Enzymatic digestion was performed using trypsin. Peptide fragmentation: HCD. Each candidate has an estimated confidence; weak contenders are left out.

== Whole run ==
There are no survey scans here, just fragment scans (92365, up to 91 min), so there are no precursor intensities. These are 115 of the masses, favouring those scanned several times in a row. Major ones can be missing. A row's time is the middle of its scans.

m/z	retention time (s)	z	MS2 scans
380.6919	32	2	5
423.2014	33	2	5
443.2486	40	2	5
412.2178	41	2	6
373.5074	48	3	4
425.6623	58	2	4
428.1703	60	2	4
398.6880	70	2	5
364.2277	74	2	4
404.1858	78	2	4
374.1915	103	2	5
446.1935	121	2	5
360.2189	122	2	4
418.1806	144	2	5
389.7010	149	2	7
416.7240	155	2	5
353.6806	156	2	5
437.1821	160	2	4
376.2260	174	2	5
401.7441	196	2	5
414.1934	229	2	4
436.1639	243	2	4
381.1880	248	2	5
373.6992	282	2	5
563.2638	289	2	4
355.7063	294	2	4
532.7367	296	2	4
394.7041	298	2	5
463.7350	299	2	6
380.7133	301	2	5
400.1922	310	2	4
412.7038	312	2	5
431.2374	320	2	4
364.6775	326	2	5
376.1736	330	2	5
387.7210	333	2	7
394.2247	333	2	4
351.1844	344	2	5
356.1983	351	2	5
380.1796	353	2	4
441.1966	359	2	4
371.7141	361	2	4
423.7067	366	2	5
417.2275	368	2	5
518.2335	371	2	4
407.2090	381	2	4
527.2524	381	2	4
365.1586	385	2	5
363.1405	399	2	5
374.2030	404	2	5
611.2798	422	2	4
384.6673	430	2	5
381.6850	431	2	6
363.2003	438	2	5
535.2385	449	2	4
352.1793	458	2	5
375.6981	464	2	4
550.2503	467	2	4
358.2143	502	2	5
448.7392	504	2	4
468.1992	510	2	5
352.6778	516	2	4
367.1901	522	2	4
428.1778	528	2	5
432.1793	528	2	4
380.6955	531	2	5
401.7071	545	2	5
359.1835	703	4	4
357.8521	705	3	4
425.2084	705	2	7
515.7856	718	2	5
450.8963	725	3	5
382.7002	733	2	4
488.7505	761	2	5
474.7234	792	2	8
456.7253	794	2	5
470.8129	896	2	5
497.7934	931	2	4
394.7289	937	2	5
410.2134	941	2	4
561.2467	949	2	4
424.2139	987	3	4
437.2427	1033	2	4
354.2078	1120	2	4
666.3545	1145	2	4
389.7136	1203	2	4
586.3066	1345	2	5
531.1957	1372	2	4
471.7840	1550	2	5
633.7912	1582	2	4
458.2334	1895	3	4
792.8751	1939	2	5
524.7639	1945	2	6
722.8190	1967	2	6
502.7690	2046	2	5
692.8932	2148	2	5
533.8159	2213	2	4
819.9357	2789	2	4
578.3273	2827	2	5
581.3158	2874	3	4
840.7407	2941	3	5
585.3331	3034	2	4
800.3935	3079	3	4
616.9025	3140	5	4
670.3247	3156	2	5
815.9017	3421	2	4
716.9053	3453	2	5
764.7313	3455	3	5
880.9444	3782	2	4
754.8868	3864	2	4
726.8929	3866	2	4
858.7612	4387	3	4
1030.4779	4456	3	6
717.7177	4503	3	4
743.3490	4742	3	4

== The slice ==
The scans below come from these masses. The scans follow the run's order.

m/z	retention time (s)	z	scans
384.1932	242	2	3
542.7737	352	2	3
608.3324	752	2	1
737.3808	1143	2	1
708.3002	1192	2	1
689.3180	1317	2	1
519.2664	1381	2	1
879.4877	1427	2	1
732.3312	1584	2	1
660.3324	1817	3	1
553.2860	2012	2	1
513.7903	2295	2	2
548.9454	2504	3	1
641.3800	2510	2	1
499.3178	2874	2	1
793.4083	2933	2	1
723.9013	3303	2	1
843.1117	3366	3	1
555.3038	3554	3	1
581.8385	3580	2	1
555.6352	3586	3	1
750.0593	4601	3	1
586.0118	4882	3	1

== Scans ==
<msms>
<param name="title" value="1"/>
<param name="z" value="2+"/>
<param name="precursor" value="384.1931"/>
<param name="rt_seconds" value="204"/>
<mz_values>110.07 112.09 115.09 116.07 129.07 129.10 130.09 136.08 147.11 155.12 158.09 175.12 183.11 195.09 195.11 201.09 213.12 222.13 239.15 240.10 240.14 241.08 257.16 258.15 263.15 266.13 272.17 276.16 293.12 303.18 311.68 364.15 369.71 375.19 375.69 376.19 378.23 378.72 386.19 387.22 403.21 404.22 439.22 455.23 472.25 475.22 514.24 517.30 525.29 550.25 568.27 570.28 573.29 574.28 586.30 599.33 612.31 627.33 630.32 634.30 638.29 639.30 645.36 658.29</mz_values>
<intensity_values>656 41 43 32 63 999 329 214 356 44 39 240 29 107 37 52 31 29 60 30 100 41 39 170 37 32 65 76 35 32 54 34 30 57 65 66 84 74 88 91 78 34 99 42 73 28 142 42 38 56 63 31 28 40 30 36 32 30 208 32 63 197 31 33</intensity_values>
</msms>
Proposed sequence: HGTPAER - very strong
Labelled peaks: 175.12: y1, 472.25: y4, 630.32: y6, 195.09: b2, 158.09: y1-NH3, 455.23: y4-NH3, 612.31: y6-H2O, 110.07: immonium H, 112.09: immonium R-NH3

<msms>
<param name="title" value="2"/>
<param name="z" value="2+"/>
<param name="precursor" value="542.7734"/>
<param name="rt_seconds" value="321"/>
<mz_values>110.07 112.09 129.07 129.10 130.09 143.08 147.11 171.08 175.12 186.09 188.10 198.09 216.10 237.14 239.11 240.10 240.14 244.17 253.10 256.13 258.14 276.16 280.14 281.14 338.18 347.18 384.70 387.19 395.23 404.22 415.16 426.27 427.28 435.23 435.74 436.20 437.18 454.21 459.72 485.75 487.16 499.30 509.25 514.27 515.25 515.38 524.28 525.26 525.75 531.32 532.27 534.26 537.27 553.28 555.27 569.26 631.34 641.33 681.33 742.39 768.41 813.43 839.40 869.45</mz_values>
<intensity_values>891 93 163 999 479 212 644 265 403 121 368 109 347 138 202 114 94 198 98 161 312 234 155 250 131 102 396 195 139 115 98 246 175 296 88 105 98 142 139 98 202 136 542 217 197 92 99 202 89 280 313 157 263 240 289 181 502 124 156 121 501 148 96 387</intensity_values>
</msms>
Proposed sequence: NTTHVQQEK - very strong
Labelled peaks: 147.11: y1, 276.16: y2, 404.22: y3, 532.27: y4, 631.34: y5, 768.41: y6, 384.70: y6^2, 869.45: y7, 435.23: y7^2, 485.75: y8^2, 216.10: b2, 454.21: b4, 553.28: b5, 681.33: b6, 129.10: y1-H2O, 130.09: y1-NH3, 258.14: y2-H2O, 387.19: y3-NH3, 514.27: y4-H2O, 515.25: y4-NH3, 198.09: b2-H2O, 436.20: b4-H2O, 437.18: b4-NH3, 188.10: a2, 534.26: precursor-NH3^2, 237.14: internal-HV, 239.11: internal-TH, 338.18: internal-THV, 110.07: immonium H

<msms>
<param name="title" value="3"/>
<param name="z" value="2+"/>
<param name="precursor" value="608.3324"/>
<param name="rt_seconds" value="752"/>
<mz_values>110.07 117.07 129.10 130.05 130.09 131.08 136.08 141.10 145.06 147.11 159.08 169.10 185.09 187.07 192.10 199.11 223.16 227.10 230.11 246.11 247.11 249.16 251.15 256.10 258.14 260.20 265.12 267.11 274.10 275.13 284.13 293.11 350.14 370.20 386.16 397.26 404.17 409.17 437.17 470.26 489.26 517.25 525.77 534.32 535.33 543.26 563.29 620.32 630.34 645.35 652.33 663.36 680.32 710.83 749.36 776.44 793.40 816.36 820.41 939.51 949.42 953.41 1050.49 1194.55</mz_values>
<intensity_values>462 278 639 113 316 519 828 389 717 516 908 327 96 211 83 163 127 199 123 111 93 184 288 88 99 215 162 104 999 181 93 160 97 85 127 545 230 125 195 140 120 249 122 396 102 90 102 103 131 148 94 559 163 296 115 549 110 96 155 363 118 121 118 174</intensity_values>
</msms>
Proposed sequence: QIDTLVGDNIK - weak; else KLNEELNDLK - very weak
Labelled peaks under the best match: 147.11: y1, 260.20: y2, 489.26: y4, 645.35: y6, 129.10: y1-H2O, 130.09: y1-NH3
Another precursor seems to contribute: SGEYIEHHLK (2+), giving 145.06: b2, 274.10: b3, 397.26: y3, 437.17: b4, 534.32: y4, 663.36: y5, 776.44: y6, 816.36: b7, 939.51: y7, 953.41: b8

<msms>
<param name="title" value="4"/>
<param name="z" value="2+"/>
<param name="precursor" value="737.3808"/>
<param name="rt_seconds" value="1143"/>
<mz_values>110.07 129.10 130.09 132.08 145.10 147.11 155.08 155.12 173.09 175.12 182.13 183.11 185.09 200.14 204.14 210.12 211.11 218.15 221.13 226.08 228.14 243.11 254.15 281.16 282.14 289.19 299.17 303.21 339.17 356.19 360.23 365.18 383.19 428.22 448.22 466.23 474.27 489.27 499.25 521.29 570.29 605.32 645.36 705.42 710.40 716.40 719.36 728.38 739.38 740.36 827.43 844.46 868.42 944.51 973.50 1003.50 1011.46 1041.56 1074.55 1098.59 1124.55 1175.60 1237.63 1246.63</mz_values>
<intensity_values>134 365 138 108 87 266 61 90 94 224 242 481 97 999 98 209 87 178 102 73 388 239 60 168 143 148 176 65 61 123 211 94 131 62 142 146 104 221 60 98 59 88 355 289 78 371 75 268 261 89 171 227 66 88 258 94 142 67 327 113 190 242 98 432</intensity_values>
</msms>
Proposed sequence: QVATTEQAGVEAAAK - very strong
Labelled peaks: 147.11: y1, 218.15: y2, 289.19: y3, 360.23: y4, 489.27: y5, 645.36: y7, 716.40: y8, 844.46: y9, 973.50: y10, 1074.55: y11, 1175.60: y12, 1246.63: y13, 228.14: b2, 299.17: b3, 129.10: y1-H2O, 130.09: y1-NH3, 827.43: y9-NH3, 210.12: b2-H2O, 211.11: b2-NH3, 281.16: b3-H2O, 282.14: b3-NH3, 383.19: b4-NH3, 740.36: b7-H2O, 868.42: b9-H2O, 200.14: a2, 728.38: precursor-H2O^2, 145.10: internal-AT-CO, 155.08: internal-AT-H2O, 173.09: internal-AT, 356.19: internal-QAGV

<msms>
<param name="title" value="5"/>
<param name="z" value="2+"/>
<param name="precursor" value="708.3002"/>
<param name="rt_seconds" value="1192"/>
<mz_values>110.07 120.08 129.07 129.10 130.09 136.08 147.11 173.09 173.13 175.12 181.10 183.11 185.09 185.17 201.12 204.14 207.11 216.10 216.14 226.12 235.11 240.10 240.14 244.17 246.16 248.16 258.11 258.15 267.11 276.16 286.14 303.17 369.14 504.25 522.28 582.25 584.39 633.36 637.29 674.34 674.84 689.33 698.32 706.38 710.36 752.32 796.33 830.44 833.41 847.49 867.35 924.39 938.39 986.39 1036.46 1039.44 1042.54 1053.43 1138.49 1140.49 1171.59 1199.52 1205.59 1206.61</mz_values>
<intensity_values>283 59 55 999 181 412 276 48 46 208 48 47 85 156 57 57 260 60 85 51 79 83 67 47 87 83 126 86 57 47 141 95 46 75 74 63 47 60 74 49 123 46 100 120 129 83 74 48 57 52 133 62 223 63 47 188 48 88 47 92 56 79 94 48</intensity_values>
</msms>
Proposed sequence: SSTTTADDDFEAR - very strong
Labelled peaks: 175.12: y1, 246.16: y2, 522.28: y4, 637.29: y5, 752.32: y6, 867.35: y7, 938.39: y8, 1039.44: y9, 1140.49: y10, 258.11: b3-H2O, 120.08: immonium F

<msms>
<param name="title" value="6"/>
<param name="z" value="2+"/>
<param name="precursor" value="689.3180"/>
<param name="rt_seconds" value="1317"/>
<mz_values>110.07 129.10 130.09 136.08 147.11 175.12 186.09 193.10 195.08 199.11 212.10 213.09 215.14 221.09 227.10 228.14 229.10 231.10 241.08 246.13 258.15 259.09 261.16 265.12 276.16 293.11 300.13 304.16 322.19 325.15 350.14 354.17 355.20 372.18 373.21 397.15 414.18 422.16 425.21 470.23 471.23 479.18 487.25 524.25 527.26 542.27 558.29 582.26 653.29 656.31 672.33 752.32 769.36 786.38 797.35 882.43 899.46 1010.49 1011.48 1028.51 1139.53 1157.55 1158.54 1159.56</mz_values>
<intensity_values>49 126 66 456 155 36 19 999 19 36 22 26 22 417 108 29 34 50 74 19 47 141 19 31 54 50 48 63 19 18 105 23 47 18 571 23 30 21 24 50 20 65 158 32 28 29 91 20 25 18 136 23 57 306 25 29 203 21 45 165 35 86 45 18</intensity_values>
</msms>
Proposed sequence: GYEELNNANPEK - very strong
Labelled peaks: 147.11: y1, 276.16: y2, 373.21: y3, 487.25: y4, 558.29: y5, 672.33: y6, 786.38: y7, 899.46: y8, 1028.51: y9, 1157.55: y10, 221.09: b2, 350.14: b3, 479.18: b4, 129.10: y1-H2O, 130.09: y1-NH3, 258.15: y2-H2O, 355.20: y3-H2O, 470.23: y4-NH3, 769.36: y7-NH3, 882.43: y8-NH3, 1010.49: y9-H2O, 1011.48: y9-NH3, 1139.53: y10-H2O, 193.10: a2, 186.09: internal-NA, 199.11: internal-PE-CO, 212.10: internal-NP, 227.10: internal-PE, 228.14: internal-LN, 229.10: internal-NN, 231.10: internal-EE-CO, 241.08: internal-EE-H2O, 259.09: internal-EE, 265.12: internal-YE-CO, 293.11: internal-YE, 300.13: internal-NNA, 354.17: internal-EEL-H2O, 372.18: internal-EEL, 414.18: internal-NNAN, 422.16: internal-YEE, 136.08: immonium Y

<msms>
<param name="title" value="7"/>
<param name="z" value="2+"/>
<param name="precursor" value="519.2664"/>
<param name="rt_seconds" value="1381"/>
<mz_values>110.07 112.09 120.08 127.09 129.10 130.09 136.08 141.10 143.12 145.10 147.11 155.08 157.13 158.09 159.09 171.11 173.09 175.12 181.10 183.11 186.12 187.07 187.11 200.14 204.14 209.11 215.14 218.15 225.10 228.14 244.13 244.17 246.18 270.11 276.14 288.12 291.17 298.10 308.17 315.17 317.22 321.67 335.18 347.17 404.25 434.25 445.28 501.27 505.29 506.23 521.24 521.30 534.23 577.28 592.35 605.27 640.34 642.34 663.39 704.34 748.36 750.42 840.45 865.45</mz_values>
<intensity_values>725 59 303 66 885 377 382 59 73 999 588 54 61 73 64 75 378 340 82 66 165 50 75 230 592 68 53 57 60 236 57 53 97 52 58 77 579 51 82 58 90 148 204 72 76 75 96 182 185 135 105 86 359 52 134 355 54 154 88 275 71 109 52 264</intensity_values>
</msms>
Proposed sequence: TADSAFGAAVK - very strong
Labelled peaks: 147.11: y1, 246.18: y2, 317.22: y3, 445.28: y5, 592.35: y6, 663.39: y7, 750.42: y8, 865.45: y9, 173.09: b2, 288.12: b3, 129.10: y1-H2O, 130.09: y1-NH3, 155.08: b2-H2O, 270.11: b3-H2O, 145.10: a2, 276.14: internal-AFG, 347.17: internal-AFGA, 120.08: immonium F

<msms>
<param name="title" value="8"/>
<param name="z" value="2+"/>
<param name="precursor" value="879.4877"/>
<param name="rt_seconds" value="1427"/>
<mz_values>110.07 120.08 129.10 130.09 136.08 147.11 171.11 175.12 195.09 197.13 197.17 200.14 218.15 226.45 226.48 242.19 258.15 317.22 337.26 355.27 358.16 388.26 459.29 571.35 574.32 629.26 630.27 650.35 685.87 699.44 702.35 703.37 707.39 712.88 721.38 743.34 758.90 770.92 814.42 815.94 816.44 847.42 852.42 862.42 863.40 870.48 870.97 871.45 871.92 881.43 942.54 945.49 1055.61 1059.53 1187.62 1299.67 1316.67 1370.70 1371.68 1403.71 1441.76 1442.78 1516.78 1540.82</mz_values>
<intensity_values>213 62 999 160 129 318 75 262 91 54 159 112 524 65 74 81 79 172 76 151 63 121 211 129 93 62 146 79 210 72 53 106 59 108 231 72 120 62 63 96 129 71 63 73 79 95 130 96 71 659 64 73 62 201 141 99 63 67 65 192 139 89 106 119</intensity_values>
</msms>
Proposed sequence: KLLSEKNELEDAAVAK - very strong
Labelled peaks: 147.11: y1, 218.15: y2, 317.22: y3, 388.26: y4, 459.29: y5, 574.32: y6, 703.37: y7, 816.44: y8, 945.49: y9, 1059.53: y10, 1187.62: y11, 1316.67: y12, 1403.71: y13, 702.35: y13^2, 1516.78: y14, 758.90: y14^2, 242.19: b2, 355.27: b3, 571.35: b5, 699.44: b6, 942.54: b8, 1055.61: b9, 1299.67: b11, 650.35: b11^2, 685.87: b12^2, 1441.76: b13, 721.38: b13^2, 1540.82: b14, 770.92: b14^2, 129.10: y1-H2O, 130.09: y1-NH3, 200.14: y2-H2O, 337.26: b3-H2O, 712.88: b13-NH3^2, 870.48: precursor-H2O^2, 870.97: precursor-NH3^2, 171.11: internal-AV, 258.15: internal-EK

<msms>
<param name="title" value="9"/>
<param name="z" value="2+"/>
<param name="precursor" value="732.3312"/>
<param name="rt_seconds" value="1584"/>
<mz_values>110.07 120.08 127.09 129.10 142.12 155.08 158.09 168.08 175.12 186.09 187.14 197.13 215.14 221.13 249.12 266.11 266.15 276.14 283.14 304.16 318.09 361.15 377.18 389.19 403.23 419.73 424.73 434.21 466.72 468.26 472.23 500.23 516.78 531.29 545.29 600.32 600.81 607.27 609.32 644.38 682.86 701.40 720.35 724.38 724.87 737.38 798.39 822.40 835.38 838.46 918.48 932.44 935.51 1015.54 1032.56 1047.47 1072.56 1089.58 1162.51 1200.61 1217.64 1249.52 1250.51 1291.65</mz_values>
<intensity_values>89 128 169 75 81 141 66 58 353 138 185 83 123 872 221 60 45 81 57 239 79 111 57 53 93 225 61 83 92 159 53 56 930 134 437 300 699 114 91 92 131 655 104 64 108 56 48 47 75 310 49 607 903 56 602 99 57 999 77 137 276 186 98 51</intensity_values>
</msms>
Proposed sequence: LTSDDPDLTSDER - weak; else ITSDDPDLTSDER - weak
Labelled peaks under the best match: 175.12: y1, 304.16: y2, 607.27: y5, 720.35: y6, 835.38: y7, 932.44: y8, 466.72: y8^2, 1047.47: y9, 1249.52: y11, 215.14: b2, 158.09: y1-NH3, 197.13: b2-H2O, 187.14: a2

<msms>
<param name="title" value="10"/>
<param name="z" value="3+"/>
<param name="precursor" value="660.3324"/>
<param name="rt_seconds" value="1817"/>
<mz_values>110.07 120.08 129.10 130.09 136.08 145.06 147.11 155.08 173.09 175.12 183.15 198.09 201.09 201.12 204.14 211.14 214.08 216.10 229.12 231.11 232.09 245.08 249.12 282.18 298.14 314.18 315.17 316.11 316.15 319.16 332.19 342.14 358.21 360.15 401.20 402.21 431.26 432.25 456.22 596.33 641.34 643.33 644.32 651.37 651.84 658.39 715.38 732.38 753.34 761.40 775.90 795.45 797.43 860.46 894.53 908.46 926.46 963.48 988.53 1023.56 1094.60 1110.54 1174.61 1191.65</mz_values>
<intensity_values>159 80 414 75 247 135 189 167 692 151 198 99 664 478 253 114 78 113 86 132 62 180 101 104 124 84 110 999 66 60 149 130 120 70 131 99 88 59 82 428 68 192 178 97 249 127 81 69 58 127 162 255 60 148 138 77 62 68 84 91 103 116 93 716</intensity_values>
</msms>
Proposed sequence: AEEVSGSQPAEVHNLVQGK - very strong
Labelled peaks: 147.11: y1, 204.14: y2, 332.19: y3, 431.26: y4, 658.39: y6, 795.45: y7, 894.53: y8, 1023.56: y9, 1094.60: y10, 1191.65: y11, 596.33: y11^2, 732.38: y14^2, 775.90: y15^2, 201.09: b2, 129.10: y1-H2O, 130.09: y1-NH3, 314.18: y3-H2O, 315.17: y3-NH3, 651.84: y12-NH3^2, 173.09: a2, 145.06: internal-SG, 198.09: internal-SQ-H2O, 201.12: internal-EV-CO, 216.10: internal-SQ, 229.12: internal-EV, 298.14: internal-PAE, 316.15: internal-EVS, 360.15: internal-SGSQ, 110.07: immonium H

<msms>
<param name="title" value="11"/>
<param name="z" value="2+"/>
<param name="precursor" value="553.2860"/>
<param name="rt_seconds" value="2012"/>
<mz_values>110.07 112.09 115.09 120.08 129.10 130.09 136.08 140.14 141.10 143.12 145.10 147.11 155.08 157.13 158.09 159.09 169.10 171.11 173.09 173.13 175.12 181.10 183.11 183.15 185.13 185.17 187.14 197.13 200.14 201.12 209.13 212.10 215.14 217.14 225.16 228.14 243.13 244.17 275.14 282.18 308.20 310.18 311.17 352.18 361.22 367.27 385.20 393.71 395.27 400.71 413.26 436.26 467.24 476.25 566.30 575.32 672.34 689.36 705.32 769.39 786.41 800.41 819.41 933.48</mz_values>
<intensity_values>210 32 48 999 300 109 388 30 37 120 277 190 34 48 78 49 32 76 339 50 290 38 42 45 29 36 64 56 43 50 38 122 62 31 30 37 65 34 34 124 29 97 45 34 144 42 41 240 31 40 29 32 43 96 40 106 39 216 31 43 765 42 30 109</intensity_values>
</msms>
Proposed sequence: TAFPNVDSVR - very strong
Labelled peaks: 175.12: y1, 361.22: y3, 476.25: y4, 575.32: y5, 689.36: y6, 786.41: y7, 393.71: y7^2, 933.48: y8, 467.24: y8^2, 173.09: b2, 158.09: y1-NH3, 672.34: y6-NH3, 769.39: y7-NH3, 385.20: y7-NH3^2, 155.08: b2-H2O, 145.10: a2, 212.10: internal-PN, 311.17: internal-PNV, 112.09: immonium R-NH3, 120.08: immonium F

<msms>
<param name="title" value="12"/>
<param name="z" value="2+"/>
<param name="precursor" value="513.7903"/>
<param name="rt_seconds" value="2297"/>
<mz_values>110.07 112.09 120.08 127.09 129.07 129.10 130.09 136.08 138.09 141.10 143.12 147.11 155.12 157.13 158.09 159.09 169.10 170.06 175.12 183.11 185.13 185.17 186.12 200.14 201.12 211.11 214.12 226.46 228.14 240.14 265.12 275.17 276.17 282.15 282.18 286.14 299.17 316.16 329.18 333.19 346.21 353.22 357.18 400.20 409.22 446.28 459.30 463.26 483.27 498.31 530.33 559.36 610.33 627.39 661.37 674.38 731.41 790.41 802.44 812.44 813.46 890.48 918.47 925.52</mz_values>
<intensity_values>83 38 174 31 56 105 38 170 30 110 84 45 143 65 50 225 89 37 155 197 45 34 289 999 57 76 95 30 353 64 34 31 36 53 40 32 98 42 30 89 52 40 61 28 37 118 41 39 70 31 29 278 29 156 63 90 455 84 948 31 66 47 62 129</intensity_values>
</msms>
Proposed sequence: NVWPAIAAGK - very strong
Labelled peaks: 147.11: y1, 275.17: y3, 346.21: y4, 459.30: y5, 530.33: y6, 627.39: y7, 813.46: y8, 214.12: b2, 400.20: b3, 129.10: y1-H2O, 130.09: y1-NH3, 329.18: y4-NH3, 186.12: a2, 159.09: immonium W

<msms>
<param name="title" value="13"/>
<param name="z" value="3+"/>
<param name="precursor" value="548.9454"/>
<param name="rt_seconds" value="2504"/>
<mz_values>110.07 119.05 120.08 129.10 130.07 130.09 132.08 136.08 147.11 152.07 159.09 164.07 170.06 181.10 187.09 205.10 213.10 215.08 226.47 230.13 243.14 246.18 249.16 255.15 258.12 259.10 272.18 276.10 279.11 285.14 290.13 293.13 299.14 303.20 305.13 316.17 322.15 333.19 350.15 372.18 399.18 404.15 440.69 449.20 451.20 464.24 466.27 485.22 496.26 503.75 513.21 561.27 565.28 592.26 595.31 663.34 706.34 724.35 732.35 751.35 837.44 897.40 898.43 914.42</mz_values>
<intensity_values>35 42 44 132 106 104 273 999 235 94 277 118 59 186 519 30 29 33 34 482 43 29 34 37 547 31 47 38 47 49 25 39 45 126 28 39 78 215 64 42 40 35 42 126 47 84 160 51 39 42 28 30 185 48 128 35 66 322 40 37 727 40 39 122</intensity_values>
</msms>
Proposed sequence: no confident match
A peptide near this m/z would explain some peaks: AWLEEYGVK (2+), giving 147.11: y1, 246.18: y2, 258.12: b2, 303.20: y3, 466.27: y4, 595.31: y5, 724.35: y6, 837.44: y7

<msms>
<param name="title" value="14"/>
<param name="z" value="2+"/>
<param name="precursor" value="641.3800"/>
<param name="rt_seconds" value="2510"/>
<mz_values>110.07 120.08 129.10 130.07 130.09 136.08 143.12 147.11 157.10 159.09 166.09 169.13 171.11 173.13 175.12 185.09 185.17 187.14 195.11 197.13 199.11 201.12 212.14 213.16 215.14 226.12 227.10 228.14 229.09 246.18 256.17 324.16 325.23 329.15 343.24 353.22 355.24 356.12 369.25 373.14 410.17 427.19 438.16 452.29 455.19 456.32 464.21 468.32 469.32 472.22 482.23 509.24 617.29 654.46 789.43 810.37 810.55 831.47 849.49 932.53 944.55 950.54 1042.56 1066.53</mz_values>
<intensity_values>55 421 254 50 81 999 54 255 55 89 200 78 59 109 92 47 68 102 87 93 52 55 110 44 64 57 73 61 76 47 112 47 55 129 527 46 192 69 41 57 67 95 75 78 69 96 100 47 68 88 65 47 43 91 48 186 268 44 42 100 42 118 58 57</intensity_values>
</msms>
Proposed sequence: GSNNVGVVVIPVK - very strong
Labelled peaks: 147.11: y1, 246.18: y2, 343.24: y3, 456.32: y4, 654.46: y6, 810.55: y8, 472.22: b5, 129.10: y1-H2O, 130.09: y1-NH3, 325.23: y3-H2O, 356.12: b4-NH3, 455.19: b5-NH3, 256.17: internal-VGV, 355.24: internal-VGVV

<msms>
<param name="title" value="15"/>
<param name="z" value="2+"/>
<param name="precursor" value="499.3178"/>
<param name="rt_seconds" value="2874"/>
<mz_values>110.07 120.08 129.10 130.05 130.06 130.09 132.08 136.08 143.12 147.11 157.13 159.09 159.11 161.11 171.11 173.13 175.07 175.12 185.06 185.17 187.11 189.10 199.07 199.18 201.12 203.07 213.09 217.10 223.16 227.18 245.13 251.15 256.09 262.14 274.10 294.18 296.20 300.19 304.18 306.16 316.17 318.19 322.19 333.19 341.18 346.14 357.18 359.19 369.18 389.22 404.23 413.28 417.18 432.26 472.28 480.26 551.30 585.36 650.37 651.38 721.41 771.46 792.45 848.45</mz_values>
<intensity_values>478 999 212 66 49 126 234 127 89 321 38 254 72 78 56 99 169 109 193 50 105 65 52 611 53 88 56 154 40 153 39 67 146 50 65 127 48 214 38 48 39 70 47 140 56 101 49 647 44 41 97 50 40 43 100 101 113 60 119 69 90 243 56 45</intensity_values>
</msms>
Proposed sequence: IISVLLPDK - very strong
Labelled peaks: 147.11: y1, 262.14: y2, 359.19: y3, 472.28: y4, 585.36: y5, 771.46: y7, 227.18: b2, 413.28: b4, 129.10: y1-H2O, 130.09: y1-NH3, 341.18: y3-H2O, 296.20: b3-H2O, 199.18: a2, 300.19: internal-ISV
Another precursor seems to contribute: DSAAVFAWK (2+), giving 203.07: b2, 274.10: b3, 333.19: y2, 404.23: y3, 551.30: y4, 650.37: y5, 721.41: y6, 792.45: y7

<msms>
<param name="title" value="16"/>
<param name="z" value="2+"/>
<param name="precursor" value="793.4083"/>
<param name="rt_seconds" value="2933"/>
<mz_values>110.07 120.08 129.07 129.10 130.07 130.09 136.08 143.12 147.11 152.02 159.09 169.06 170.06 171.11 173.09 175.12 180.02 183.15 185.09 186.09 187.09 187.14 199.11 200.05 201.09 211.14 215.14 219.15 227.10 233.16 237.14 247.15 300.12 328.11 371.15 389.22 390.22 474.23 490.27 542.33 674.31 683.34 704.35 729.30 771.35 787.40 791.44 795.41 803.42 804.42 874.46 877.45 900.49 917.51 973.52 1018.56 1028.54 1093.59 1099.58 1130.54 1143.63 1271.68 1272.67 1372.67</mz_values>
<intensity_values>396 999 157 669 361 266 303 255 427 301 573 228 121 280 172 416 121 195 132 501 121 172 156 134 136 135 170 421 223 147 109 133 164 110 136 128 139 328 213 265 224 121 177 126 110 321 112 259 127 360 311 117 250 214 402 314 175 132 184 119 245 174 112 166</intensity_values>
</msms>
Proposed sequence: GQEGAGIVAVN[+0.9840]DDVLK - strong
Labelled peaks: 147.11: y1, 704.35: y6, 803.42: y7, 874.46: y8, 973.52: y9, 1143.63: y11, 1271.68: y13, 186.09: b2, 129.10: y1-H2O, 130.09: y1-NH3, 169.06: b2-NH3

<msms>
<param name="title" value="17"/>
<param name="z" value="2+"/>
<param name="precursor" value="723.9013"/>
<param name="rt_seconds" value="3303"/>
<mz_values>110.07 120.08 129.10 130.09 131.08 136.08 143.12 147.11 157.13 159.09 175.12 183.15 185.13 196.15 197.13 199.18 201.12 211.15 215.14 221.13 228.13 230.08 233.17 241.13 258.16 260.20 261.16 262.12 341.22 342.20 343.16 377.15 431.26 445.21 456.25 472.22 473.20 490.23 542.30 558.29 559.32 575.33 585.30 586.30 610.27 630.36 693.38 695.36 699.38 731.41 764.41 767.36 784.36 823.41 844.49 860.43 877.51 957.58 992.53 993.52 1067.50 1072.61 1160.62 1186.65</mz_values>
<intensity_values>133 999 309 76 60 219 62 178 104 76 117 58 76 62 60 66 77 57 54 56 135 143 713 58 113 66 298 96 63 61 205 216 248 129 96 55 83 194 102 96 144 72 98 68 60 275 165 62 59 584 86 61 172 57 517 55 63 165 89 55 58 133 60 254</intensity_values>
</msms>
Proposed sequence: LFNDLLTAQGNIK - very strong
Labelled peaks: 147.11: y1, 260.20: y2, 431.26: y4, 559.32: y5, 630.36: y6, 731.41: y7, 844.49: y8, 957.58: y9, 1072.61: y10, 1186.65: y11, 261.16: b2, 490.23: b4, 129.10: y1-H2O, 130.09: y1-NH3, 542.30: y5-NH3, 472.22: b4-H2O, 473.20: b4-NH3, 585.30: b5-H2O, 586.30: b5-NH3, 699.38: b6-NH3, 233.17: a2, 197.13: internal-LT-H2O, 215.14: internal-LT, 228.13: internal-NI, 230.08: internal-ND, 262.12: internal-FN, 342.20: internal-DLL, 343.16: internal-NDL, 377.15: internal-FND, 456.25: internal-NDLL, 120.08: immonium F

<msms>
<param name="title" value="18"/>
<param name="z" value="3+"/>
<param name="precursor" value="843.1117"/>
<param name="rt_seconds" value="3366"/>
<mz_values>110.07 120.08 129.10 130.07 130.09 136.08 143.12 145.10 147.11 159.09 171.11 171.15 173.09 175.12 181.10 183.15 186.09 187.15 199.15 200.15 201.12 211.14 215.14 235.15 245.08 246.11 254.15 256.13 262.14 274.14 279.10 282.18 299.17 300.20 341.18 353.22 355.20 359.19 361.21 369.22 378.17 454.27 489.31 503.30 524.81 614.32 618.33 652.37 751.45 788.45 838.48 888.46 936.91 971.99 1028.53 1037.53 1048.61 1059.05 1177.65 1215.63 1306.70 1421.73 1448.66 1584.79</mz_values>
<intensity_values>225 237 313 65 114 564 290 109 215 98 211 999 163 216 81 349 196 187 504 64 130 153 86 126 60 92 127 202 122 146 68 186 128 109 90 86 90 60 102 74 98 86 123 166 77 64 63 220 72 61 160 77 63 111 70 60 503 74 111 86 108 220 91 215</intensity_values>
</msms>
Proposed sequence: VVTATISGTLYDEEPLSVYKVDK - very strong
Labelled peaks: 147.11: y1, 262.14: y2, 361.21: y3, 489.31: y4, 652.37: y5, 751.45: y6, 838.48: y7, 1048.61: y9, 524.81: y9^2, 1177.65: y10, 1306.70: y11, 1421.73: y12, 1584.79: y13, 971.99: y17^2, 1028.53: y18^2, 199.15: b2, 300.20: b3, 129.10: y1-H2O, 130.09: y1-NH3, 282.18: b3-H2O, 353.22: b4-H2O, 454.27: b5-H2O, 171.15: a2, 145.10: internal-TA-CO, 173.09: internal-TA, 183.15: internal-PL-CO, 187.15: internal-TI-CO, 201.12: internal-VT, 211.14: internal-PL, 215.14: internal-TI, 245.08: internal-DE, 246.11: internal-SGT, 256.13: internal-TAT-H2O, 274.14: internal-TAT, 279.10: internal-YD, 136.08: immonium Y

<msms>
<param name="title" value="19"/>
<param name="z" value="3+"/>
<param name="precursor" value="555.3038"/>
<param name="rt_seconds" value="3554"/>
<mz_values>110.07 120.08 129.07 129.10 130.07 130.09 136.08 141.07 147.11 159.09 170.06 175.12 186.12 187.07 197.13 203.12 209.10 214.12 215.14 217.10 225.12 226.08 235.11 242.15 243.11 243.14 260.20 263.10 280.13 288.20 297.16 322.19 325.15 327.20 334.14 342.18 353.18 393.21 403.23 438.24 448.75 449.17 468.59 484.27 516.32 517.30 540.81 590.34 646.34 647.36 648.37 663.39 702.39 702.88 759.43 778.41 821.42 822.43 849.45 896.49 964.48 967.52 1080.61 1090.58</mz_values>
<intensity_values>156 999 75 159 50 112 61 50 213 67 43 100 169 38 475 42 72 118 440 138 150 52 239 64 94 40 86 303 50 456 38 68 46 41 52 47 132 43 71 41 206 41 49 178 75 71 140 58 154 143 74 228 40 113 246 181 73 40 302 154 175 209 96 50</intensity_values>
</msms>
Proposed sequence: ELQNVIAHLEEQLK - very strong
Labelled peaks: 147.11: y1, 260.20: y2, 517.30: y4, 646.34: y5, 759.43: y6, 896.49: y7, 448.75: y7^2, 967.52: y8, 484.27: y8^2, 1080.61: y9, 540.81: y9^2, 590.34: y10^2, 243.14: b2, 129.10: y1-H2O, 130.09: y1-NH3, 702.39: y12-H2O^2, 702.88: y12-NH3^2, 225.12: b2-H2O, 353.18: b3-H2O, 215.14: a2, 322.19: internal-IAH, 327.20: internal-NVI, 342.18: internal-QNV, 110.07: immonium H
Another precursor seems to contribute: FDADFIDIR (2+), giving 175.12: y1, 263.10: b2, 288.20: y2, 334.14: b3, 403.23: y3, 449.17: b4, 516.32: y4, 663.39: y5, 778.41: y6, 849.45: y7, 964.48: y8

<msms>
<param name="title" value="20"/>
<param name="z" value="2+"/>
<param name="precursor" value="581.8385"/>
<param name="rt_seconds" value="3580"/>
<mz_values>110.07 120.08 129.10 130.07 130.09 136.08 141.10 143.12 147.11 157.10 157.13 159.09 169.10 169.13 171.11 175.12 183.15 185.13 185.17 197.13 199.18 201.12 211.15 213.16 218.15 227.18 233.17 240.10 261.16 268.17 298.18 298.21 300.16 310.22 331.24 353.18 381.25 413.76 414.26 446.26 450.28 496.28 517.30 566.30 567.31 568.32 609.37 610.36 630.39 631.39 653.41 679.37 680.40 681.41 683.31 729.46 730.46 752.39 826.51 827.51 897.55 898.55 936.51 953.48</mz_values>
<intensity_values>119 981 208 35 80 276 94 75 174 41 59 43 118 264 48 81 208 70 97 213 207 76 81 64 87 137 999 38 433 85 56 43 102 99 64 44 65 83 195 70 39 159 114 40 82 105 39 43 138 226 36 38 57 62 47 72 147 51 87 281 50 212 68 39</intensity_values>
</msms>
Proposed sequence: LLALIDDVYK - strong
Labelled peaks: 147.11: y1, 752.39: y6, 936.51: y8, 227.18: b2, 298.21: b3, 129.10: y1-H2O, 130.09: y1-NH3, 199.18: a2, 136.08: immonium Y

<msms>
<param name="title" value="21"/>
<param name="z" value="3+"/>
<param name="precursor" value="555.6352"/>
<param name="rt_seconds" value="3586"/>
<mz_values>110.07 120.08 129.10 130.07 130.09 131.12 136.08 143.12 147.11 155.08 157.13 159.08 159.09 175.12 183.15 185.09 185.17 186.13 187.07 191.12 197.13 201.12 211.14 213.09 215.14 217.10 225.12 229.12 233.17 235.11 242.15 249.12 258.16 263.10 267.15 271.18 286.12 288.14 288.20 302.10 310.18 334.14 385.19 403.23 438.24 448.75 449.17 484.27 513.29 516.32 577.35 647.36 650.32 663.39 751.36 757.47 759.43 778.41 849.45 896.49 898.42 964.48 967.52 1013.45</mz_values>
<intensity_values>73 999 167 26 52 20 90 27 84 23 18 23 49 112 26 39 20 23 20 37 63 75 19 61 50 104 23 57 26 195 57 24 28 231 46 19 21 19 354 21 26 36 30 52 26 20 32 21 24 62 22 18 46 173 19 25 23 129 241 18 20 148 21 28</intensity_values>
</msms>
Proposed sequence: ELQ[+0.9840]NVIAHLEEQLK - very weak; else ELQNVIAHLEEQLK via the M+1 peak - very weak; else ELQN[+0.9840]VIAHLEEQLK - very weak
Labelled peaks under the best match: 147.11: y1, 759.43: y6, 896.49: y7, 448.75: y7^2, 967.52: y8, 484.27: y8^2, 647.36: y11^2, 129.10: y1-H2O, 130.09: y1-NH3, 225.12: b2-H2O, 215.14: a2, 110.07: immonium H

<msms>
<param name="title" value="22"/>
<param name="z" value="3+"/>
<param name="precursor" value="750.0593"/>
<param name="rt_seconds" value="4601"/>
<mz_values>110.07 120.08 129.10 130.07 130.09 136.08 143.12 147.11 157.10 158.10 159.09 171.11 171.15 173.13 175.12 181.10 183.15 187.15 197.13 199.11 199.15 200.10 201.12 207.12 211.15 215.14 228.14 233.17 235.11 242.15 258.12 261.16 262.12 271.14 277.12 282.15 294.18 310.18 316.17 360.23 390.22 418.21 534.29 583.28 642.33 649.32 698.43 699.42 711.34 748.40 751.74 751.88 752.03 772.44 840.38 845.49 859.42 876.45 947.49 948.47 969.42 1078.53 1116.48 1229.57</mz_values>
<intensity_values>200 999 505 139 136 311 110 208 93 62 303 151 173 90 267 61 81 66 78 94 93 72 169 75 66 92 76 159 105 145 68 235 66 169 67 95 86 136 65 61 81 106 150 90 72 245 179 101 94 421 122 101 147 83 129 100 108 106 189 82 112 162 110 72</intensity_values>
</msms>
Proposed sequence: GVNFIQIPTTVMAQVDSSVGGK - very strong
Labelled peaks: 147.11: y1, 261.16: y3, 360.23: y4, 534.29: y6, 649.32: y7, 748.40: y8, 876.45: y9, 947.49: y10, 1078.53: y11, 157.10: b2, 271.14: b3, 418.21: b4, 772.44: b7, 130.09: y1-NH3, 859.42: y9-NH3, 642.33: b6-NH3, 129.10: a2, 390.22: a4, 171.11: internal-PT-CO, 173.13: internal-TV-CO, 181.10: internal-PT-H2O, 183.15: internal-IP-CO, 199.11: internal-PT, 200.10: internal-AQ, 201.12: internal-TV, 211.15: internal-IP, 228.14: internal-QV, 242.15: internal-IQ, 262.12: internal-NF, 120.08: immonium F

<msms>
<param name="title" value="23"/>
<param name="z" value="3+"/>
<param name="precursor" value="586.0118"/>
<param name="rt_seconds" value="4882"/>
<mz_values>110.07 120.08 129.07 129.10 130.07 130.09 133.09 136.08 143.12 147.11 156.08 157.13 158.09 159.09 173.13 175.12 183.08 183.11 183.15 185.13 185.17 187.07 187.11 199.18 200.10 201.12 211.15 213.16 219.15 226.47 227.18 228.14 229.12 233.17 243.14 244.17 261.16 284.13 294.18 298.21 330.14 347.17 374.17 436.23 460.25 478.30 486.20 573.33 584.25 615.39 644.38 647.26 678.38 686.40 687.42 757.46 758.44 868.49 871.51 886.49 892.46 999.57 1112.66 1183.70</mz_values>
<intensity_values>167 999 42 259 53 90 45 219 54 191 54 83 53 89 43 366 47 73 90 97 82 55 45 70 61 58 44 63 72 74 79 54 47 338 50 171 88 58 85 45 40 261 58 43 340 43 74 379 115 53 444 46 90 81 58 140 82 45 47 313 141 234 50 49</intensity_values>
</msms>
Proposed sequence: KTILSVEDILALIGDR - strong
Labelled peaks: 175.12: y1, 347.17: y3, 460.25: y4, 573.33: y5, 644.38: y6, 757.46: y7, 886.49: b8, 999.57: b9, 1112.66: b10, 1183.70: b11, 158.09: y1-NH3, 330.14: y3-NH3, 868.49: b8-H2O, 298.21: internal-ILA

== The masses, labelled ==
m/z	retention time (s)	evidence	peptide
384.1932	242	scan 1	HGTPAER
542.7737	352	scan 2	NTTHVQQEK
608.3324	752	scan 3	QIDTLVGDNIK (only a guess)
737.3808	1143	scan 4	QVATTEQAGVEAAAK
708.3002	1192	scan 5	SSTTTADDDFEAR
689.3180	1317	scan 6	GYEELNNANPEK
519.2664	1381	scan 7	TADSAFGAAVK
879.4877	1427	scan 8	KLLSEKNELEDAAVAK
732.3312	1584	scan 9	LTSDDPDLTSDER (I or L uncertain)
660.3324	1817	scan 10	AEEVSGSQPAEVHNLVQGK
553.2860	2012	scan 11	TAFPNVDSVR
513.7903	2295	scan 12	NVWPAIAAGK
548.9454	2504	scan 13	unknown
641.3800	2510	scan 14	GSNNVGVVVIPVK
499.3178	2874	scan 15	IISVLLPDK
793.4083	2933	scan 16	GQEGAGIVAVN[+0.9840]DDVLK
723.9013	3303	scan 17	LFNDLLTAQGNIK
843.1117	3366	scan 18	VVTATISGTLYDEEPLSVYKVDK
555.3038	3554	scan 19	ELQNVIAHLEEQLK
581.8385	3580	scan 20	LLALIDDVYK
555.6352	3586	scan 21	ELQ[+0.9840]NVIAHLEEQLK (only a guess)
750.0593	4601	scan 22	GVNFIQIPTTVMAQVDSSVGGK
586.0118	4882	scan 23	KTILSVEDILALIGDR